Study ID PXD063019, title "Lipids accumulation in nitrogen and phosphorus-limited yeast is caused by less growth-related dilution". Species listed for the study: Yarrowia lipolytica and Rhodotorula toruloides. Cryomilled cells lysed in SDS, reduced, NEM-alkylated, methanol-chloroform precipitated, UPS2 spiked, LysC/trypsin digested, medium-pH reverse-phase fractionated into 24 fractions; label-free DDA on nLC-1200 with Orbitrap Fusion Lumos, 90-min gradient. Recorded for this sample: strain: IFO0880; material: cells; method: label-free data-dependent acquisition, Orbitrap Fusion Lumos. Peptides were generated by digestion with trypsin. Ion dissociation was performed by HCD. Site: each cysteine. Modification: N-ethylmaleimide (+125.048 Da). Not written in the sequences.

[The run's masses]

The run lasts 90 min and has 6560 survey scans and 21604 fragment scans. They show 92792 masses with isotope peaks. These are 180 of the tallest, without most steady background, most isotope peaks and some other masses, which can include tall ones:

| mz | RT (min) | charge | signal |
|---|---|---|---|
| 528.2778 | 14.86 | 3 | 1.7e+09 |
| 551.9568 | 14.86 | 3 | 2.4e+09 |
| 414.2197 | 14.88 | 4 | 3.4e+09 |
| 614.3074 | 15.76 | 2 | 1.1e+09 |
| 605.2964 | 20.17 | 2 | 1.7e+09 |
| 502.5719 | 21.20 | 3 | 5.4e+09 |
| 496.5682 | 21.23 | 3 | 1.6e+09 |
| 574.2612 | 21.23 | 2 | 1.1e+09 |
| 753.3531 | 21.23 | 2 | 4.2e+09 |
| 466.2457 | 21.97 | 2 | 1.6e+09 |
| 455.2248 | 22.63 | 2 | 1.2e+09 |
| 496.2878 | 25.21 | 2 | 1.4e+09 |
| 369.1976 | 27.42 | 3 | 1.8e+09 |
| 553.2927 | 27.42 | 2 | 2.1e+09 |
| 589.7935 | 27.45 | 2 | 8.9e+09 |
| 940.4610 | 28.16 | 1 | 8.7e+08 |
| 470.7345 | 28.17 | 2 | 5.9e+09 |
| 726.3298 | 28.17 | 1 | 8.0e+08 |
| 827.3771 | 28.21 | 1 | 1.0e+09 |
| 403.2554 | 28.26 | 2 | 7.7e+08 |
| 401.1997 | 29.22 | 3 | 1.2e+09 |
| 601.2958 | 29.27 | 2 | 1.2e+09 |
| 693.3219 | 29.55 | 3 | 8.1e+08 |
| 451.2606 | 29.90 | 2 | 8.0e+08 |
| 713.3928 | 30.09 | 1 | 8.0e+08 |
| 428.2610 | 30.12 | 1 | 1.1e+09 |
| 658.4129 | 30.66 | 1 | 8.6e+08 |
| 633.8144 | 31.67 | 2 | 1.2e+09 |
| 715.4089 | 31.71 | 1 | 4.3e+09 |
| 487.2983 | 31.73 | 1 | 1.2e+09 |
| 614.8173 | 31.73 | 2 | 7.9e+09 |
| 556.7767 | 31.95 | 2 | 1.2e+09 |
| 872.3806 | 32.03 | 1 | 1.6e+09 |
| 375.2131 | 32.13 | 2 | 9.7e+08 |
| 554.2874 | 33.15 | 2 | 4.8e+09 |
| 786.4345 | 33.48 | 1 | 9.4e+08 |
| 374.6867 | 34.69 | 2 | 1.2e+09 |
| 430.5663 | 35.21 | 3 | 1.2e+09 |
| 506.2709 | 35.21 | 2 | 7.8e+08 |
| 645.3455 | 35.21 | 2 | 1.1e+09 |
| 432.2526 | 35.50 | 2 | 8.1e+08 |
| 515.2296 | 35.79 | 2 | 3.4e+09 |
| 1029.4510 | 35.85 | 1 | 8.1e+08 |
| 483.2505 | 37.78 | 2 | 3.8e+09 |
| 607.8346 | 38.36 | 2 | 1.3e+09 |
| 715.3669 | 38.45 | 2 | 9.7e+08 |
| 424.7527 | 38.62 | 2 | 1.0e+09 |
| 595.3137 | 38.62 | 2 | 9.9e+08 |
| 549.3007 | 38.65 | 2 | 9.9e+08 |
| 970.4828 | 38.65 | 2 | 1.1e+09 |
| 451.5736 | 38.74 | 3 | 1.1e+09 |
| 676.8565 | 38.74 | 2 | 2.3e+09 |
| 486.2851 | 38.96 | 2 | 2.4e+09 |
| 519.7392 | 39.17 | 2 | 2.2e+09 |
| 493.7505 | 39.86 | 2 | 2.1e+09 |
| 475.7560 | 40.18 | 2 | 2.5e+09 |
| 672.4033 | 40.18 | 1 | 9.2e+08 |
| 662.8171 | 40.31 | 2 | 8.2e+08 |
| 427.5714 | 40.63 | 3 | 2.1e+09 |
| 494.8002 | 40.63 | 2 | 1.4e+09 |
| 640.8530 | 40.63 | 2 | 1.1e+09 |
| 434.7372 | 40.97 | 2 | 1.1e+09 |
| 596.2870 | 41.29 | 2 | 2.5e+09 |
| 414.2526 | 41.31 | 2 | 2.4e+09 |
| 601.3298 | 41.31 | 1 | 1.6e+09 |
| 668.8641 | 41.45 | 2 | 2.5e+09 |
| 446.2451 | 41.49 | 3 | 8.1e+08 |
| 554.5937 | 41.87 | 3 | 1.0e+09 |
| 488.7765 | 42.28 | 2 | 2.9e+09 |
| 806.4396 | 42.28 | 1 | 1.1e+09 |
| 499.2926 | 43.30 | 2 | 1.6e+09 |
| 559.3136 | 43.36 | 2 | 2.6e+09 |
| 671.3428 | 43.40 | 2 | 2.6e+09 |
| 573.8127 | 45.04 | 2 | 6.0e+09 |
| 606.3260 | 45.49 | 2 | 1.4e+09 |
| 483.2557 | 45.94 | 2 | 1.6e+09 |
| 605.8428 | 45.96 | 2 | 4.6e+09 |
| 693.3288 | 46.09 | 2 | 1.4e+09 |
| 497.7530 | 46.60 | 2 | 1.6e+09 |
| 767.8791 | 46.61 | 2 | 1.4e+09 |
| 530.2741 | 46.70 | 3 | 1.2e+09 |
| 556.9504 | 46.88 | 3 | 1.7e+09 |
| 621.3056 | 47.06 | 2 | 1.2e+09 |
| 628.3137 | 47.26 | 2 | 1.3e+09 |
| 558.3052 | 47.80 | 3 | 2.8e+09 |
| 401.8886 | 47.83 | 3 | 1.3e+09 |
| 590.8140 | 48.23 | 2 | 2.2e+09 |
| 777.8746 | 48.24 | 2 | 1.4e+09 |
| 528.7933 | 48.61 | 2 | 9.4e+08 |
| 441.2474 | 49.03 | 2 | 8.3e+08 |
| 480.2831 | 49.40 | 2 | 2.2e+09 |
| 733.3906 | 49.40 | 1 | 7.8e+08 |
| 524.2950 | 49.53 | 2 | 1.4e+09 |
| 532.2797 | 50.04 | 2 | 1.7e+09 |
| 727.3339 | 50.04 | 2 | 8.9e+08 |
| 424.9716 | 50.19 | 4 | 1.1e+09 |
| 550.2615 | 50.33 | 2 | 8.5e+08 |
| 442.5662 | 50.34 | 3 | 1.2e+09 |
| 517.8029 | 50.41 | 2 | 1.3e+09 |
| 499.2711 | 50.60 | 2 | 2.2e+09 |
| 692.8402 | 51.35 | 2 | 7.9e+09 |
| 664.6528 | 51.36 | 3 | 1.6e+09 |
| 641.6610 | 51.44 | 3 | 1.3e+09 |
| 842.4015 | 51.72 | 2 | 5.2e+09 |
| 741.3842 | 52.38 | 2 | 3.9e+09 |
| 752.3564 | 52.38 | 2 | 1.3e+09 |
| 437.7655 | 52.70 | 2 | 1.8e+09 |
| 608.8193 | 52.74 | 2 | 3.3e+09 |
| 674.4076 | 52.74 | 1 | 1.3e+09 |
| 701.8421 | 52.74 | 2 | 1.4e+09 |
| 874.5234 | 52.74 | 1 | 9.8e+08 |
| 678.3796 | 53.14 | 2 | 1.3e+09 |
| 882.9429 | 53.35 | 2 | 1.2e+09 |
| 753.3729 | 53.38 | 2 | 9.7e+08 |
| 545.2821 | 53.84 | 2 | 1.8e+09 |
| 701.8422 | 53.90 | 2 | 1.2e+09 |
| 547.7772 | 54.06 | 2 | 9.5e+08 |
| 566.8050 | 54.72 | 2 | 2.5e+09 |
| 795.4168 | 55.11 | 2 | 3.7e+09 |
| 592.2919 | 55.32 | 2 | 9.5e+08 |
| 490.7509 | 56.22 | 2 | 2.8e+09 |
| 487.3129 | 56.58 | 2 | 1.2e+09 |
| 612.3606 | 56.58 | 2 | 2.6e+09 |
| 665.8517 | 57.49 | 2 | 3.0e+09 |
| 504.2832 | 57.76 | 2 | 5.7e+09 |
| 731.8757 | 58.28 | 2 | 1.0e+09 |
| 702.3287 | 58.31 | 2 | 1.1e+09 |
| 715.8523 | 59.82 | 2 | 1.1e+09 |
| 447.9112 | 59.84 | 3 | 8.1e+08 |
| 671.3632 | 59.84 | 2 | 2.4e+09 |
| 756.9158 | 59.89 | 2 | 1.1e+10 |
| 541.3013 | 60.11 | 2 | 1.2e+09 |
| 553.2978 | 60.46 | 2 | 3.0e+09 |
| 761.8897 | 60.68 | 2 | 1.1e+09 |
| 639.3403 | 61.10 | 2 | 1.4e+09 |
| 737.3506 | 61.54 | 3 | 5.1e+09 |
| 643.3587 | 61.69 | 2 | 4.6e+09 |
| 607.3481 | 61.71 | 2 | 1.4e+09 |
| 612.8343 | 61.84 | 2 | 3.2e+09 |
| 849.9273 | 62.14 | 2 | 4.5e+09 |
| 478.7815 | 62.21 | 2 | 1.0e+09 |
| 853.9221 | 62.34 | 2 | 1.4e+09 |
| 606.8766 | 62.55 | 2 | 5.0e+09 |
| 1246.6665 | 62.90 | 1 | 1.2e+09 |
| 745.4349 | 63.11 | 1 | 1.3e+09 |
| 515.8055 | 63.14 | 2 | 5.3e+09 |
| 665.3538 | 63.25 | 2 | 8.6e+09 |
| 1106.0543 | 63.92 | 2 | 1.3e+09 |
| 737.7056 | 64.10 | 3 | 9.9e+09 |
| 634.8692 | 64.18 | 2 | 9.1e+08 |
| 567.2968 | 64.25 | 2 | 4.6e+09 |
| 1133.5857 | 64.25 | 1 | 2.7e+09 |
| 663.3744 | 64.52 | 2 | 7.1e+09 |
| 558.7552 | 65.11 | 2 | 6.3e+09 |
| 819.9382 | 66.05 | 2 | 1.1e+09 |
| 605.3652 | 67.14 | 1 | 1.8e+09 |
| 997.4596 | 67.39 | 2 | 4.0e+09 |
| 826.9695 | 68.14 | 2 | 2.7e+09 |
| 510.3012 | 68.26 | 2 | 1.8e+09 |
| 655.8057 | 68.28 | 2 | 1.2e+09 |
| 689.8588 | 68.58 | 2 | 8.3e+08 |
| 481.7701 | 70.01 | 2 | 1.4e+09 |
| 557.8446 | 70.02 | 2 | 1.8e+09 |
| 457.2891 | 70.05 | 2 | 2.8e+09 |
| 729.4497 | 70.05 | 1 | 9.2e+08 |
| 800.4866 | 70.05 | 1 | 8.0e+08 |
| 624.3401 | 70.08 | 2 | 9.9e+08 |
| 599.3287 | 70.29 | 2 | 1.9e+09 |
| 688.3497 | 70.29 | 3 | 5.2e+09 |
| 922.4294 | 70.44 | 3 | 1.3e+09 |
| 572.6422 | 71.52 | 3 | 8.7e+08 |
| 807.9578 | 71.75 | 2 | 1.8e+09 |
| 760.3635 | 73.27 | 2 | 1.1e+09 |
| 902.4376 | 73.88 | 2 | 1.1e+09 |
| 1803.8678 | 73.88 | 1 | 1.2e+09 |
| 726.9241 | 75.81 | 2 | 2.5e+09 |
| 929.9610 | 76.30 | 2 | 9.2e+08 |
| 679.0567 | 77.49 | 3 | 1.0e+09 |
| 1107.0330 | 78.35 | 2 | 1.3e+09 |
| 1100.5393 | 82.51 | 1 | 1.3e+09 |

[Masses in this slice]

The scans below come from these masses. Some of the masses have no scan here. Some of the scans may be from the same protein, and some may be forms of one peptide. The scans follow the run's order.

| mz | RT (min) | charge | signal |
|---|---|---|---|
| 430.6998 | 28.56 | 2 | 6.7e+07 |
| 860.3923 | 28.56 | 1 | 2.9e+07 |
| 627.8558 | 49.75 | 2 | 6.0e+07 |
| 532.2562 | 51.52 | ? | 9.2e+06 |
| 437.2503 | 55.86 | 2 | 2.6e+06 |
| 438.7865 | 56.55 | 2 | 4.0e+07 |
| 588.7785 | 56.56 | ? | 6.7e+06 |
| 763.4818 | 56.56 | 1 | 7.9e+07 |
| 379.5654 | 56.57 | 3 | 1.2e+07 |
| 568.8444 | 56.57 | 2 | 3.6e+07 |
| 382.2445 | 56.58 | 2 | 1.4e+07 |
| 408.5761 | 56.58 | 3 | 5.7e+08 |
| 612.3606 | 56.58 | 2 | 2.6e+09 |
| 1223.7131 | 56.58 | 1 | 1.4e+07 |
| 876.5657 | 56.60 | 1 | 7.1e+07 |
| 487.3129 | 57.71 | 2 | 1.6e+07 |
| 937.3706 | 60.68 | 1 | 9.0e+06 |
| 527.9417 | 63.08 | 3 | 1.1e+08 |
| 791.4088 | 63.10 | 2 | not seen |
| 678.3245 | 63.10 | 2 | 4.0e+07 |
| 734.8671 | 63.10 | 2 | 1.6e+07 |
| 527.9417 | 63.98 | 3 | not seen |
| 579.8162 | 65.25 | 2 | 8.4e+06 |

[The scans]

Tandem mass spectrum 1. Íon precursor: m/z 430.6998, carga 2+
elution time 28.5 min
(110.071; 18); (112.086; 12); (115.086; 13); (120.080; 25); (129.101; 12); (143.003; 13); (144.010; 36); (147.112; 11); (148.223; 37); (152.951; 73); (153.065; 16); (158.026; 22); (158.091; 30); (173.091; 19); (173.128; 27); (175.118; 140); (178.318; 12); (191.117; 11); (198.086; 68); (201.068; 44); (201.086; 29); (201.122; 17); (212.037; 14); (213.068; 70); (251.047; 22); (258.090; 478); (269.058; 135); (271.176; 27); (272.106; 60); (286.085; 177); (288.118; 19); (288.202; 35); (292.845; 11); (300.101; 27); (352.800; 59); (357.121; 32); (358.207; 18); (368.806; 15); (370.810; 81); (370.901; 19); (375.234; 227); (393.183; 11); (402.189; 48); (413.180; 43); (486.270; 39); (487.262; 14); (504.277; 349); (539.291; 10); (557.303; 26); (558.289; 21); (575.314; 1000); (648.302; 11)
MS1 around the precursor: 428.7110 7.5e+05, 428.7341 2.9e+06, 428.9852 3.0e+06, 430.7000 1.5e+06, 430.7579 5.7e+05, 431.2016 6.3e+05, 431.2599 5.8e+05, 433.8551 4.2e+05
Annotated peaks:
175.118	y1
288.202	y2
375.234	y3
504.277	y4
575.314	y5
402.189	y6 2+
286.085	b2
357.121	b3
158.091	y1-NH3
271.176	y2-NH3
358.207	y3-NH3
486.270	y4-H2O
557.303	y5-H2O
558.289	y5-NH3
393.183	y6-H2O 2+
258.090	a2
173.091	int(AE-CO)
173.128	int(SL-CO)
201.086	int(AE)
201.122	int(SL)
272.106	int(CA-CO)
288.118	int(AES)
300.101	int(CA)
112.086	immonium R-NH3
Peptide: GCAESLR (very strong, 99%)

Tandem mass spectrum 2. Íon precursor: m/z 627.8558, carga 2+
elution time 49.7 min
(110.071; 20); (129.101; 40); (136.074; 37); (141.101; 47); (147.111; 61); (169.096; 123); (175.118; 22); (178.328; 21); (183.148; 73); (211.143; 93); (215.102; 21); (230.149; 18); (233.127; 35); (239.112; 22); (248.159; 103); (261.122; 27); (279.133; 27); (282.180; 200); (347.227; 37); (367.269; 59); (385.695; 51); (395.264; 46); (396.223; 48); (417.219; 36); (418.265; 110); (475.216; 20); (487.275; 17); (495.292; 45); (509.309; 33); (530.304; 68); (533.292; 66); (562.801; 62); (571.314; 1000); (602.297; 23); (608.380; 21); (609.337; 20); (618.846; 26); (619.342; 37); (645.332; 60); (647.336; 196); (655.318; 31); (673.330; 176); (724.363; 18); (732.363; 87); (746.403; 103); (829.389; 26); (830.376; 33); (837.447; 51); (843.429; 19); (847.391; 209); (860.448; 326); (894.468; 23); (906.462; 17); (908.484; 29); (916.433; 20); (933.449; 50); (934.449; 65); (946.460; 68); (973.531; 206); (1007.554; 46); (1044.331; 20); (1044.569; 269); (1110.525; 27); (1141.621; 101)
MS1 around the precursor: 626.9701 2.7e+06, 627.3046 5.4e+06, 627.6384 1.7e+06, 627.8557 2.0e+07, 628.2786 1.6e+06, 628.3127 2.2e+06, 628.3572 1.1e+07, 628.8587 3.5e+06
Annotated peaks:
147.111	y1
248.159	y2
347.227	y3
418.265	y4
533.292	y5
647.336	y6
746.403	y7
860.448	y8
973.531	y9
487.275	y9 2+
1044.569	y10
1141.621	y11
571.314	y11 2+
211.143	b2
282.180	b3
395.264	b4
509.309	b5
608.380	b6
837.447	b8
908.484	b9
1007.554	b10
129.101	y1-H2O
230.149	y2-H2O
843.429	y8-NH3
562.801	y11-NH3 2+
183.148	a2
367.269	a4
618.846	precursor-H2O 2+
619.342	precursor-NH3 2+
141.101	int(PA-CO)
169.096	int(PA)
396.223	int(PAIN)
495.292	int(PAINV)
609.337	int(PAINVN)
Peptide: IPAINVNDAVTK (very strong, 99%)
Apparently also in the isolation window: THSLYAPYVDSDLQNR (3+, m/z 626.97): y1 175.118, b2 239.112, y3 417.219, y4 530.304, b5 602.297, y5 645.332, b6 673.330, y6 732.363, y7 847.391, b8 933.449, y8 946.460

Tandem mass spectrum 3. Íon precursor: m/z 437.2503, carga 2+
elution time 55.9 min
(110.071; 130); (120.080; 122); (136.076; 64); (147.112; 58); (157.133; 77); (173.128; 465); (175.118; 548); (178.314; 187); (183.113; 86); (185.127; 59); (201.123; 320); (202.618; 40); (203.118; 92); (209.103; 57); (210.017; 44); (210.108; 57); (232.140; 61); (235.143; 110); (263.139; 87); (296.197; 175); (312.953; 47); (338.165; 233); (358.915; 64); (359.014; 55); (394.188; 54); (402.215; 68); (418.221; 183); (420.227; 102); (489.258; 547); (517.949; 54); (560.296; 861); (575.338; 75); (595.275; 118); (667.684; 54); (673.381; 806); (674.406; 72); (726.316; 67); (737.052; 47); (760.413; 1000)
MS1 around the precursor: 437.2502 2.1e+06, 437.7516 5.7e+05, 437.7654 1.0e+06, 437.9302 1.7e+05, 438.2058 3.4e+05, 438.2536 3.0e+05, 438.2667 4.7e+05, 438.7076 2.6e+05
Annotated peaks:
175.118	y1
232.140	y2
418.221	y3
489.258	y4
560.296	y5
673.381	y6
760.413	y7
201.123	b2
183.113	b2-H2O
296.197	b3-H2O
173.128	a2
157.133	int(LA-CO)
185.127	int(LA)
Peptide: ISLAAWGR (very strong, 99%)

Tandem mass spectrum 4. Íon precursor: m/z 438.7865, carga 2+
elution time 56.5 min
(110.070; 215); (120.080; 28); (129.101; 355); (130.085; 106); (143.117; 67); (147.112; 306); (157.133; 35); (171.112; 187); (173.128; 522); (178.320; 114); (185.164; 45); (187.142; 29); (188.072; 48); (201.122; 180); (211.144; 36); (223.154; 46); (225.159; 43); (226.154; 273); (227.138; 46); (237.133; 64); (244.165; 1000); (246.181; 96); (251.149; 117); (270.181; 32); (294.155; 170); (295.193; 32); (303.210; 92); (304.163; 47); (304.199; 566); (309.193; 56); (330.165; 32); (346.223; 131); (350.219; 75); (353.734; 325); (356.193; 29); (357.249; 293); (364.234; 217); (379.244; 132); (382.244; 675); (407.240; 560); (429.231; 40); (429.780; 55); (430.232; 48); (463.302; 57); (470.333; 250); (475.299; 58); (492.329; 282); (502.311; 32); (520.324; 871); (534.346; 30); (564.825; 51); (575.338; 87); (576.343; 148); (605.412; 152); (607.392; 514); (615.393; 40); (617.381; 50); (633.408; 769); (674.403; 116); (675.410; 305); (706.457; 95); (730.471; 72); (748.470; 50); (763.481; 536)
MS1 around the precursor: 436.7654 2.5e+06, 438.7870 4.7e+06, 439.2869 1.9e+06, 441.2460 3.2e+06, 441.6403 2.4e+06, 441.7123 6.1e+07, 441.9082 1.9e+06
Annotated peaks:
147.112	y1
244.165	y2
357.249	y3
470.333	y4
607.392	y5
304.199	y5 2+
706.457	y6
353.734	y6 2+
763.481	y7
382.244	y7 2+
171.112	b2
270.181	b3
407.240	b4
520.324	b5
633.408	b6
129.101	y1-H2O
130.085	y1-NH3
226.154	y2-H2O
227.138	y2-NH3
502.311	b5-H2O
615.393	b6-H2O
143.117	a2
379.244	a4
492.329	a5
605.412	a6
429.780	precursor-H2O 2+
211.144	int(LP)
223.154	int(HI-CO)
237.133	int(VH)
251.149	int(HI)
294.155	int(GVH)
350.219	int(VHI)
364.234	int(HIL)
463.302	int(VHIL)
110.070	immonium H
Peptide: LGVHILPK (very strong, 99%)

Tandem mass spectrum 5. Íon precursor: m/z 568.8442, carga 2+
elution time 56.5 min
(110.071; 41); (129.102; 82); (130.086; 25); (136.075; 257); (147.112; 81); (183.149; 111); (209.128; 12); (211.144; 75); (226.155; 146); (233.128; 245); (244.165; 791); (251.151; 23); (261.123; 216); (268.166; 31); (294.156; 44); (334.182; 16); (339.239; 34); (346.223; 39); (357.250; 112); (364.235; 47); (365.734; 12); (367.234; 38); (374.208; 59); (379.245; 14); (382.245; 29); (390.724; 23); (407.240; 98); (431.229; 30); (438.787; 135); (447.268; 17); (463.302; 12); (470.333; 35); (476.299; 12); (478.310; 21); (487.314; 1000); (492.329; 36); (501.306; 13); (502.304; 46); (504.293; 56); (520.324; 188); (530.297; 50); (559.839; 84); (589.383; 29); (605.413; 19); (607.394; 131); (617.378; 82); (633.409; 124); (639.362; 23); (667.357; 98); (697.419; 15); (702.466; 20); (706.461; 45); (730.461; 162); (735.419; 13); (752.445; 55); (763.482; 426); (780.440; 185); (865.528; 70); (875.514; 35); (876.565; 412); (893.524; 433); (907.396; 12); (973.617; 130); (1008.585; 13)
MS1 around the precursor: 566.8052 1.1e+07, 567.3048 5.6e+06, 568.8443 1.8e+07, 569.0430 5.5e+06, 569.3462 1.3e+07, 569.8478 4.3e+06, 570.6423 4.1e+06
Relative to scan 4, this peptide measures about 260.12 Da heavier. The two peak together, so the shorter may have broken off the longer in the ion source. The peaks in common include scan 4's y1, y2, y3, y4, y5, y6, y7 and y7 2+. Moved by the same mass: that scan's b2 to 431.229 (b4 here), b3 to 530.297 (b5 here), b4 to 667.357 (b6 here), b5 to 780.440 (b7 here), b6 to 893.524 (b8 here).
Annotated peaks:
147.112	y1
244.165	y2
357.250	y3
470.333	y4
607.394	y5
706.461	y6
763.482	y7
382.245	y7 2+
876.565	y8
438.787	y8 2+
973.617	y9
487.314	y9 2+
261.123	b2
374.208	b3
431.229	b4
530.297	b5
667.357	b6
334.182	b6 2+
780.440	b7
390.724	b7 2+
893.524	b8
447.268	b8 2+
129.102	y1-H2O
130.086	y1-NH3
226.155	y2-H2O
339.239	y3-H2O
875.514	b8-H2O
233.128	a2
502.304	a5
639.362	a6
752.445	a7
865.528	a8
559.839	precursor-H2O 2+
183.149	int(PL-CO)
211.144	int(PL)
251.151	int(HI)
268.166	int(PLG)
294.156	int(GVH)
364.235	int(HIL)
367.234	int(PLGV)
407.240	int(LGVH)
463.302	int(VHIL)
504.293	int(PLGVH)
617.378	int(PLGVHI)
110.071	immonium H
136.075	immonium Y
Peptide: YPLGVHILPK (very strong, 99%)

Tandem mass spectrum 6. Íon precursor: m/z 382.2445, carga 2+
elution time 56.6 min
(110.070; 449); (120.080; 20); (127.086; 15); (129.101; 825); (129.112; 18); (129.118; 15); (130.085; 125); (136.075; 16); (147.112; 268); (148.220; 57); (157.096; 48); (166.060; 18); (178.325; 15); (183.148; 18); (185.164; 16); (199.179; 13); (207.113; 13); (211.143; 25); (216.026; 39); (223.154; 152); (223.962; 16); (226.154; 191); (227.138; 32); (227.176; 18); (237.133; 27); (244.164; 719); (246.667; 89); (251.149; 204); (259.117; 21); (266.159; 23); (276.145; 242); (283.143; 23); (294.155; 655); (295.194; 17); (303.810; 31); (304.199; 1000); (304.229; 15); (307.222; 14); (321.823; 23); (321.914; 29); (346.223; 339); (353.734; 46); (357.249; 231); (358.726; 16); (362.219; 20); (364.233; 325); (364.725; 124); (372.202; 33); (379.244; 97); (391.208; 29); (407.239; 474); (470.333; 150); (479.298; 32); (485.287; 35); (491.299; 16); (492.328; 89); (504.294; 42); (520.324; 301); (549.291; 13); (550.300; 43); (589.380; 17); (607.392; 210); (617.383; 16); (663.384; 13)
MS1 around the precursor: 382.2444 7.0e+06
Compared with scan 4, this peptide measures about 113.08 Da lighter. The two peak together, so the shorter may have broken off the longer in the ion source. Shared peaks include that scan's y1, y2, y3, y4, y5, y5 2+ and y6 2+. Shifted by that mass: scan 4's b3 to 157.096 (b2 here), b4 to 294.155 (b3 here), b5 to 407.239 (b4 here), b6 to 520.324 (b5 here).
Annotated peaks:
147.112	y1
244.164	y2
357.249	y3
470.333	y4
607.392	y5
304.199	y5 2+
353.734	y6 2+
157.096	b2
294.155	b3
407.239	b4
520.324	b5
617.383	b6
130.085	y1-NH3
226.154	y2-H2O
227.138	y2-NH3
276.145	b3-H2O
129.101	a2
266.159	a3
379.244	a4
492.328	a5
589.380	a6
183.148	int(LP-CO)
199.179	int(IL-CO)
211.143	int(LP)
223.154	int(HI-CO)
227.176	int(IL)
237.133	int(VH)
251.149	int(HI)
364.233	int(HIL)
110.070	immonium H
Peptide: GVHILPK (very strong, 99%)

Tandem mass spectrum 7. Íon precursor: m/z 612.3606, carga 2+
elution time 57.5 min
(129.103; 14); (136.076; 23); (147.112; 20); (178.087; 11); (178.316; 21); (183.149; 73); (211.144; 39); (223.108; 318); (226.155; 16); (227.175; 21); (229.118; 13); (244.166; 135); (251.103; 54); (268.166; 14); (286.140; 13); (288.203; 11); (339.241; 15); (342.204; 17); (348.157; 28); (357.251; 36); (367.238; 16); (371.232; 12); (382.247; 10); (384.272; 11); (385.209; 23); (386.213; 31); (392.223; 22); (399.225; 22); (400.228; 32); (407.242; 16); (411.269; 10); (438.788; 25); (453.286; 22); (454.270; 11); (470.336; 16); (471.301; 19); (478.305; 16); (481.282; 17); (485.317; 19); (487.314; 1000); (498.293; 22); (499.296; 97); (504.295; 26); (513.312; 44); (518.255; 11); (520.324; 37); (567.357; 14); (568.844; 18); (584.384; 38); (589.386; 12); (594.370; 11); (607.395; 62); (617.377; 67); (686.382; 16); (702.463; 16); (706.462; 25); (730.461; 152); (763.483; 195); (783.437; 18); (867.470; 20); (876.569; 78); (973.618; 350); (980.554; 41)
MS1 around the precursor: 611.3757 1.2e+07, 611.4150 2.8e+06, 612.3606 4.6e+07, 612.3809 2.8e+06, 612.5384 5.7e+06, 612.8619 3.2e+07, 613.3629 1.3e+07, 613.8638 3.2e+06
Compared with scan 5, the neutral mass is about 87.03 Da heavier. The two peak together, so the shorter may have broken off the longer in the ion source. Shared peaks include scan 5's y5, y6, y7, y7 2+, y8, y8 2+, y9 and y9 2+. Shifted by that mass: that scan's b2 to 348.157 (b3 here), b4 to 518.255 (b5 here), b7 to 867.470 (b8 here), b8 to 980.554 (b9 here).
Annotated peaks:
147.112	y1
244.166	y2
357.251	y3
470.336	y4
607.395	y5
706.462	y6
763.483	y7
382.247	y7 2+
876.569	y8
438.788	y8 2+
973.618	y9
487.314	y9 2+
568.844	y10 2+
251.103	b2
348.157	b3
518.255	b5
867.470	b8
980.554	b9
129.103	y1-H2O
226.155	y2-H2O
339.241	y3-H2O
223.108	a2
183.149	int(PL-CO)
211.144	int(PL)
227.175	int(IL)
268.166	int(PLG)
407.242	int(LGVH)
504.295	int(PLGVH)
617.377	int(PLGVHI)
136.076	immonium Y
Peptide: SYPLGVHILPK (very strong, 99%)

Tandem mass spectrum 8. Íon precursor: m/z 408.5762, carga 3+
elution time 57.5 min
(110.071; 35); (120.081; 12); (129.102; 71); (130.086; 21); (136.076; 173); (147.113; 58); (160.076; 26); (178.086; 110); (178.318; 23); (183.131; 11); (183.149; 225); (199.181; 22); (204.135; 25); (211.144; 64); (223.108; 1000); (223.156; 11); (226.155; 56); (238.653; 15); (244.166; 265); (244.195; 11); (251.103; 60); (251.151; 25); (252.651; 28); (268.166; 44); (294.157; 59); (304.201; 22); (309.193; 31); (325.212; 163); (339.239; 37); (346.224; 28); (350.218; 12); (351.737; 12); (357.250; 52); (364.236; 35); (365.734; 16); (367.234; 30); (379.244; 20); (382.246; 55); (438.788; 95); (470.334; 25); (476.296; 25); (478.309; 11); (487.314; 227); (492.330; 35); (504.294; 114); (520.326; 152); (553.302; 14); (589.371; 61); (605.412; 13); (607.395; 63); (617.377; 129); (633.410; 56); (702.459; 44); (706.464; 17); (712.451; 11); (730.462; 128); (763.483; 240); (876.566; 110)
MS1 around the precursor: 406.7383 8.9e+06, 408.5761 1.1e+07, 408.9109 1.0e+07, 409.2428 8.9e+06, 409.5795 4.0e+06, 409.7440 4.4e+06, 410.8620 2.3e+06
Same neutral mass as scan 7, at another charge and at about the same time. Shared peaks include scan 7's y4, y5, y6, y7, y7 2+, y8, y8 2+ and y9 2+.
Annotated peaks:
147.113	y1
244.166	y2
357.250	y3
470.334	y4
607.395	y5
304.201	y5 2+
706.464	y6
763.483	y7
382.246	y7 2+
876.566	y8
438.788	y8 2+
487.314	y9 2+
325.212	y9 3+
251.103	b2
129.102	y1-H2O
130.086	y1-NH3
226.155	y2-H2O
339.239	y3-H2O
223.108	a2
183.149	int(PL-CO)
211.144	int(PL)
223.156	int(HI-CO)
251.151	int(HI)
268.166	int(PLG)
294.157	int(GVH)
350.218	int(VHI)
364.236	int(HIL)
367.234	int(PLGV)
504.294	int(PLGVH)
617.377	int(PLGVHI)
110.071	immonium H
136.076	immonium Y
Peptide: SYPLGVHILPK (very strong, 99%)

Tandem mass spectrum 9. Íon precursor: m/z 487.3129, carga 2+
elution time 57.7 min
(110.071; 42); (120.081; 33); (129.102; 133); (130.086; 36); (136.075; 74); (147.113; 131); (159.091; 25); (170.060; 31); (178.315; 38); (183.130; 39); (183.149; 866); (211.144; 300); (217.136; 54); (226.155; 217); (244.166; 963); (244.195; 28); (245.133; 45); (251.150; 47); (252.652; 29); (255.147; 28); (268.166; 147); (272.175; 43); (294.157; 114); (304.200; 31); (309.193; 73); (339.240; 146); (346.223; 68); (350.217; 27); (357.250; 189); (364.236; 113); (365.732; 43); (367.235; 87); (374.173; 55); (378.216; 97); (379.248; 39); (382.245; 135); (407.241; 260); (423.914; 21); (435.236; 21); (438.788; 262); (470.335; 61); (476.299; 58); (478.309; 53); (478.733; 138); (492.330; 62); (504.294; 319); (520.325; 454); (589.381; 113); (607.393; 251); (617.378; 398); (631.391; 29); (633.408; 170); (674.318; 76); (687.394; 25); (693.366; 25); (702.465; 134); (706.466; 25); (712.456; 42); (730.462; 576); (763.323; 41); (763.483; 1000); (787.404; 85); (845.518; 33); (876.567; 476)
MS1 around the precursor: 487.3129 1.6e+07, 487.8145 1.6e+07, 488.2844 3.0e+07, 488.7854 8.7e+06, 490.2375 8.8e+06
Compared with scan 4, the neutral mass is about 97.05 Da heavier. Recurring here: that scan's y2, y3, y4, y5, y5 2+, y6, y7 and y7 2+. Moved by the same mass: scan 4's b2 to 268.166 (b3 here), b3 to 367.235 (b4 here), b4 to 504.294 (b5 here), b5 to 617.378 (b6 here), b6 to 730.462 (b7 here).
Annotated peaks:
147.113	y1
244.166	y2
357.250	y3
470.335	y4
607.393	y5
304.200	y5 2+
706.466	y6
763.483	y7
382.245	y7 2+
876.567	y8
438.788	y8 2+
211.144	b2
268.166	b3
367.235	b4
504.294	b5
252.652	b5 2+
617.378	b6
309.193	b6 2+
730.462	b7
365.732	b7 2+
129.102	y1-H2O
130.086	y1-NH3
226.155	y2-H2O
339.240	y3-H2O
712.456	b7-H2O
183.149	a2
476.299	a5
589.381	a6
702.465	a7
478.309	precursor-H2O 2+
251.150	int(HI)
294.157	int(GVH)
350.217	int(VHI)
364.236	int(HIL)
407.241	int(LGVH)
110.071	immonium H
Peptide: PLGVHILPK (very strong, 99%)

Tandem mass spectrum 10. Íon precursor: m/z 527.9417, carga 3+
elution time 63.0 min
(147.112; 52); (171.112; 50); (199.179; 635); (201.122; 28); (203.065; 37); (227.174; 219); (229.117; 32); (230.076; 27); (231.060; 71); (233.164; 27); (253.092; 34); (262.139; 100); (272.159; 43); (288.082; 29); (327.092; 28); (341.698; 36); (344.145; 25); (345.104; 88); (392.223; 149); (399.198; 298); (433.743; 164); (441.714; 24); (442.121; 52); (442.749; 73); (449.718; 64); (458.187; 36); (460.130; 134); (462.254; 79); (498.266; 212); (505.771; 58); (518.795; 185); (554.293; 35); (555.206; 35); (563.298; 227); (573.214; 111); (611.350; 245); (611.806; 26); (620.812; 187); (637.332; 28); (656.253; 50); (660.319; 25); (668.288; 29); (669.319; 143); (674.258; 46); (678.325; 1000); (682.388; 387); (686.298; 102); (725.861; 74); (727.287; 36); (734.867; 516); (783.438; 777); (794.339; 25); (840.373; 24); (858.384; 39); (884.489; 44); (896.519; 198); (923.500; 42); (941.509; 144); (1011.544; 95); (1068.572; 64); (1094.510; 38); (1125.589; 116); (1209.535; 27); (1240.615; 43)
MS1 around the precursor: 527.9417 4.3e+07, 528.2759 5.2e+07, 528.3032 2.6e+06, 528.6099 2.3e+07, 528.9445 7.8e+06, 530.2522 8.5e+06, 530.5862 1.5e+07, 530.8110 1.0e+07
Annotated peaks:
147.112	y1
262.139	y2
399.198	y3
498.266	y4
611.350	y5
682.388	y6
341.698	y6 2+
783.438	y7
392.223	y7 2+
896.519	y8
1011.544	y9
1068.572	y10
1125.589	y11
563.298	y11 2+
1240.615	y12
620.812	y12 2+
678.325	y13 2+
734.867	y14 2+
227.174	b2
686.298	b7
554.293	y11-H2O 2+
611.806	y12-H2O 2+
669.319	y13-H2O 2+
725.861	y14-H2O 2+
668.288	b7-H2O
199.179	a2
201.122	int(LD-CO)
203.065	int(DD-CO)
229.117	int(LD)
230.076	int(DGG)
231.060	int(DD)
253.092	int(HD)
288.082	int(DDG)
344.145	int(LDD)
345.104	int(DDGG)
Peptide: ILDDGGDLTALVHDK (very strong, 99%)

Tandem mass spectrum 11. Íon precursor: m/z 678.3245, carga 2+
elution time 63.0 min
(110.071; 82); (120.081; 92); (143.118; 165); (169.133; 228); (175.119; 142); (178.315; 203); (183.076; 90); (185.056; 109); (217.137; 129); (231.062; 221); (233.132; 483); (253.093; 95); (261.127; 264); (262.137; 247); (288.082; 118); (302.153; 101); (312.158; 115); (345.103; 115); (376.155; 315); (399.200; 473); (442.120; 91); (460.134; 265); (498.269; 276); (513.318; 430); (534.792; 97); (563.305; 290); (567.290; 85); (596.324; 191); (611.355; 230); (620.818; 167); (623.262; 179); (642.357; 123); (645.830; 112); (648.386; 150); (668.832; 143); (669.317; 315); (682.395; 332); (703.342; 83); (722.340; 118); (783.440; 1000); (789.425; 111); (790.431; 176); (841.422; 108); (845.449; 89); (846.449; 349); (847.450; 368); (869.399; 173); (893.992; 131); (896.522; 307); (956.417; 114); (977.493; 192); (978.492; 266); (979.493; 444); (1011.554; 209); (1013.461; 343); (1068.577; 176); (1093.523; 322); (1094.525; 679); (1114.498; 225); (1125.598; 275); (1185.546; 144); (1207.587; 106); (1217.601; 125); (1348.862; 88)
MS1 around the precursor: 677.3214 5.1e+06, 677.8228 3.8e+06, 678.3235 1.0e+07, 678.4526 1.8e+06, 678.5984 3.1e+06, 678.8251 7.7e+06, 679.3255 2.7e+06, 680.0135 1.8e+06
Against scan 10, the neutral mass is about 226.17 Da lighter. The two peak together, so the shorter may have broken off the longer in the ion source. The peaks in common include that scan's y6, y7, y8, y9, y10, y11, y11 2+ and y12 2+. Moved by the same mass: scan 10's b7 to 460.134 (b5 here).
Annotated peaks:
262.137	y2
399.200	y3
498.269	y4
611.355	y5
682.395	y6
783.440	y7
896.522	y8
1011.554	y9
1068.577	y10
534.792	y10 2+
1125.598	y11
563.305	y11 2+
620.818	y12 2+
231.062	b2
288.082	b3
345.103	b4
460.134	b5
1094.525	b11
442.120	b5-H2O
669.317	precursor-H2O 2+
253.093	int(HD)
110.071	immonium H
Peptide: DDGGDLTALVHDK (very strong, 99%)

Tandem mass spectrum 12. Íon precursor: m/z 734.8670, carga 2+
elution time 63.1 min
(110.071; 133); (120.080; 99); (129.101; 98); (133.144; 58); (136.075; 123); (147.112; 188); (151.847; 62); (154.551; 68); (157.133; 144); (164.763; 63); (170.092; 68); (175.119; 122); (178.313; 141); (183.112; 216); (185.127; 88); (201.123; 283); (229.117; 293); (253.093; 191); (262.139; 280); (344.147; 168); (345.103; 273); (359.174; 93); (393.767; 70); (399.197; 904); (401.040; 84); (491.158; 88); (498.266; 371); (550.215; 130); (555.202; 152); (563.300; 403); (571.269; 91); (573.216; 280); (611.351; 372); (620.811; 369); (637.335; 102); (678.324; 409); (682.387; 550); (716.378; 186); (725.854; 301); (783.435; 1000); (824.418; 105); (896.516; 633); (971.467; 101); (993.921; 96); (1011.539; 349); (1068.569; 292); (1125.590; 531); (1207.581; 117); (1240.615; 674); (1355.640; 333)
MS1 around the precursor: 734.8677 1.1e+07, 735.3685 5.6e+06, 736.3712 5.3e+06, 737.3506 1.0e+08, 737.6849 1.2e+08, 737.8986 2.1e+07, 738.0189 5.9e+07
Compared with scan 10, this peptide measures about 113.08 Da lighter. The two peak together, so the shorter may have broken off the longer in the ion source. Recurring here: scan 10's y8, y9, y10, y11, y11 2+, y12, y12 2+ and y13 2+. Shifted by that mass: that scan's b7 to 573.216 (b6 here).
Annotated peaks:
147.112	y1
262.139	y2
399.197	y3
498.266	y4
611.351	y5
682.387	y6
783.435	y7
896.516	y8
1011.539	y9
1068.569	y10
1125.590	y11
563.300	y11 2+
1240.615	y12
620.811	y12 2+
1355.640	y13
678.324	y13 2+
229.117	b2
344.147	b3
573.216	b6
971.467	b10
1207.581	b12
129.101	y1-H2O
555.202	b6-H2O
201.123	a2
725.854	precursor-H2O 2+
157.133	int(AL-CO)
185.127	int(AL)
253.093	int(HD)
345.103	int(DDGG)
110.071	immonium H
Peptide: LDDGGDLTALVHDK (very strong, 99%)

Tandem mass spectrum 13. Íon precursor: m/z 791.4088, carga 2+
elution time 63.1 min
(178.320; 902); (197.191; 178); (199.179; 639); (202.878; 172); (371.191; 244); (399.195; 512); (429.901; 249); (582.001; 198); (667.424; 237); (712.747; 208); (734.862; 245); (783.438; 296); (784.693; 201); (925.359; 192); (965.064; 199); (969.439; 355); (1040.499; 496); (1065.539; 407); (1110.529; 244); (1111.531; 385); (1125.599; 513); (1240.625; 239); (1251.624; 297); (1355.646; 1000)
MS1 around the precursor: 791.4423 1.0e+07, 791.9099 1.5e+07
Same neutral mass as scan 10, at another charge and at about the same time. The peaks in common include that scan's y3, y7, y11, y12 and y14 2+.
Annotated peaks:
399.195	y3
783.438	y7
1125.599	y11
1240.625	y12
1355.646	y13
734.862	y14 2+
199.179	a2
Peptide: ILDDGGDLTALVHDK (strong, 90%)

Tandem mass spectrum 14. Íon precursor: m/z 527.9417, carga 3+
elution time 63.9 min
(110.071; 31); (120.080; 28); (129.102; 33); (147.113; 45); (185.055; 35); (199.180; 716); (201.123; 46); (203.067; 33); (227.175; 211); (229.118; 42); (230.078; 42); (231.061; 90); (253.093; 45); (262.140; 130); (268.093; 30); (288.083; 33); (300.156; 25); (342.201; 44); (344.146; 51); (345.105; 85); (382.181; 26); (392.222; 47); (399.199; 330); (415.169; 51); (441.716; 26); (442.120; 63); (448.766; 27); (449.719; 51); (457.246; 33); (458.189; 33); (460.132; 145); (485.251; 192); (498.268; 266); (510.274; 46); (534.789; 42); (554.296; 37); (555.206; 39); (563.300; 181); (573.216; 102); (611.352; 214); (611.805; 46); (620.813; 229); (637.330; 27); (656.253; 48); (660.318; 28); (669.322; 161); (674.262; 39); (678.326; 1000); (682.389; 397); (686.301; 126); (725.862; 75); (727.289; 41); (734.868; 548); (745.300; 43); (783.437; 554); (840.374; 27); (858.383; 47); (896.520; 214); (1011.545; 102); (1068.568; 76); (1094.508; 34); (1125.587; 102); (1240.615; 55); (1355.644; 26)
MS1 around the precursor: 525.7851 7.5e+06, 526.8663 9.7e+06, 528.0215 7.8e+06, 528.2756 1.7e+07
Same precursor as scan 10. Shared peaks include that scan's y9, y10, y11, y11 2+, y12, y12 2+, y13 2+ and y14 2+.
Annotated peaks:
147.113	y1
262.140	y2
399.199	y3
498.268	y4
611.352	y5
682.389	y6
783.437	y7
392.222	y7 2+
896.520	y8
448.766	y8 2+
1011.545	y9
1068.568	y10
534.789	y10 2+
1125.587	y11
563.300	y11 2+
1240.615	y12
620.813	y12 2+
1355.644	y13
678.326	y13 2+
734.868	y14 2+
227.175	b2
342.201	b3
686.301	b7
129.102	y1-H2O
554.296	y11-H2O 2+
611.805	y12-H2O 2+
669.322	y13-H2O 2+
725.862	y14-H2O 2+
199.180	a2
201.123	int(LD-CO)
203.067	int(DD-CO)
229.118	int(LD)
230.078	int(DGG)
231.061	int(DD)
253.093	int(HD)
288.083	int(DDG)
344.146	int(LDD)
345.105	int(DDGG)
110.071	immonium H
Peptide: ILDDGGDLTALVHDK (very strong, 99%)

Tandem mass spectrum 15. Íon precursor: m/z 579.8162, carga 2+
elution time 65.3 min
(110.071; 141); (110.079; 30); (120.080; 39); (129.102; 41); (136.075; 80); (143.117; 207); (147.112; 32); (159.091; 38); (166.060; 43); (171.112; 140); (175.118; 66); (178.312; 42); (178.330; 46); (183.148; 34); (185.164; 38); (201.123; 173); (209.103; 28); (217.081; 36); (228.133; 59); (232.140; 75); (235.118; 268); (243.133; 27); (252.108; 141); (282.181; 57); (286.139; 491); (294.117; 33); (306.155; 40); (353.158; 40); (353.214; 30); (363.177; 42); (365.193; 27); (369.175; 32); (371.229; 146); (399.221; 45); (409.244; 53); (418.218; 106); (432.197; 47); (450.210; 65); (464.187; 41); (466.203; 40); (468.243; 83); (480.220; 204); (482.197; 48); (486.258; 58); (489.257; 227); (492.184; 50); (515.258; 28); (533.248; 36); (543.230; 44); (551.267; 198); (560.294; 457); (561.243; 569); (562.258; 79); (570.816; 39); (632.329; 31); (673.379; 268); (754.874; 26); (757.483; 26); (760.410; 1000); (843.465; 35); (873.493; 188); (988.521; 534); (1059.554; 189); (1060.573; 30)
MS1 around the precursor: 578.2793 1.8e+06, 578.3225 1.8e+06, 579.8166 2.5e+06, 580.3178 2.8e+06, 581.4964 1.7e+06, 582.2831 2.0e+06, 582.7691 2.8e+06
Relative to scan 3, the neutral mass is about 285.13 Da heavier. Recurring here: scan 3's y1, y2, y3, y4, y5, y6 and y7. Shifted by that mass: scan 3's b2 to 486.258 (b5 here).
Annotated peaks:
175.118	y1
232.140	y2
418.218	y3
489.257	y4
560.294	y5
673.379	y6
760.410	y7
873.493	y8
988.521	y9
1059.554	y10
171.112	b2
286.139	b3
399.221	b4
486.258	b5
468.243	b5-H2O
143.117	a2
371.229	a4
570.816	precursor-H2O 2+
201.123	int(IS)
159.091	immonium W
Peptide: VADISLAAWGR (very strong, 99%)

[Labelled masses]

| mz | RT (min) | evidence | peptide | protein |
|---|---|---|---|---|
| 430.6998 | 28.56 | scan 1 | GCAESLR | Adenosylhomocysteinase (A0A2T0AD12) |
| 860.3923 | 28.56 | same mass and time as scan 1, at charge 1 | GCAESLR | Adenosylhomocysteinase (A0A2T0AD12) |
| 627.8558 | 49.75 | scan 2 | IPAINVNDAVTK | Adenosylhomocysteinase (A0A2T0AD12) |
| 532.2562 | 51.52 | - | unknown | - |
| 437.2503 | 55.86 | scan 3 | ISLAAWGR | Adenosylhomocysteinase (A0A2T0AD12) |
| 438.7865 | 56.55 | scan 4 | LGVHILPK | Adenosylhomocysteinase (A0A2T0AD12) |
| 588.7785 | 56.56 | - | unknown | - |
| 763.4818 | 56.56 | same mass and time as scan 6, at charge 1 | GVHILPK | Adenosylhomocysteinase (A0A2T0AD12) |
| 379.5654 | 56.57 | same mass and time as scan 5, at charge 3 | YPLGVHILPK | Adenosylhomocysteinase (A0A2T0AD12) |
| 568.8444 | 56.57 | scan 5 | YPLGVHILPK | Adenosylhomocysteinase (A0A2T0AD12) |
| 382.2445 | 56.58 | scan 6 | GVHILPK | Adenosylhomocysteinase (A0A2T0AD12) |
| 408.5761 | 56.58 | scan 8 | SYPLGVHILPK | Adenosylhomocysteinase (A0A2T0AD12) |
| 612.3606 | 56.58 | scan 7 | SYPLGVHILPK | Adenosylhomocysteinase (A0A2T0AD12) |
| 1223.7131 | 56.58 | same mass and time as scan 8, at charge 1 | SYPLGVHILPK | Adenosylhomocysteinase (A0A2T0AD12) |
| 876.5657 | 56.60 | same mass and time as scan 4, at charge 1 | LGVHILPK | Adenosylhomocysteinase (A0A2T0AD12) |
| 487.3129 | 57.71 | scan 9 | PLGVHILPK | Adenosylhomocysteinase (A0A2T0AD12) |
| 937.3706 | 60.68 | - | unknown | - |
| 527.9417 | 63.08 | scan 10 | ILDDGGDLTALVHDK | Adenosylhomocysteinase (A0A2T0AD12) |
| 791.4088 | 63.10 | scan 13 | ILDDGGDLTALVHDK | Adenosylhomocysteinase (A0A2T0AD12) |
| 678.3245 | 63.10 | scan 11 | DDGGDLTALVHDK | Adenosylhomocysteinase (A0A2T0AD12) |
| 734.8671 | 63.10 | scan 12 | LDDGGDLTALVHDK | Adenosylhomocysteinase (A0A2T0AD12) |
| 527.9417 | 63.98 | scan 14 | ILDDGGDLTALVHDK | Adenosylhomocysteinase (A0A2T0AD12) |
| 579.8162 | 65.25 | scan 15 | VADISLAAWGR | Adenosylhomocysteinase (A0A2T0AD12) |

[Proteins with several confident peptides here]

- Scans 1, 2, 3, 4, 5, 6, 7, 8, 9, 10, 11, 12, 13, 14 and 15: 12 peptides of Adenosylhomocysteinase (AAT19DRAFT_12912, A0A2T0AD12). These scans cover residues 5-15, 126-140, 173-184, 225-231 and 389-399 of its 443 residues.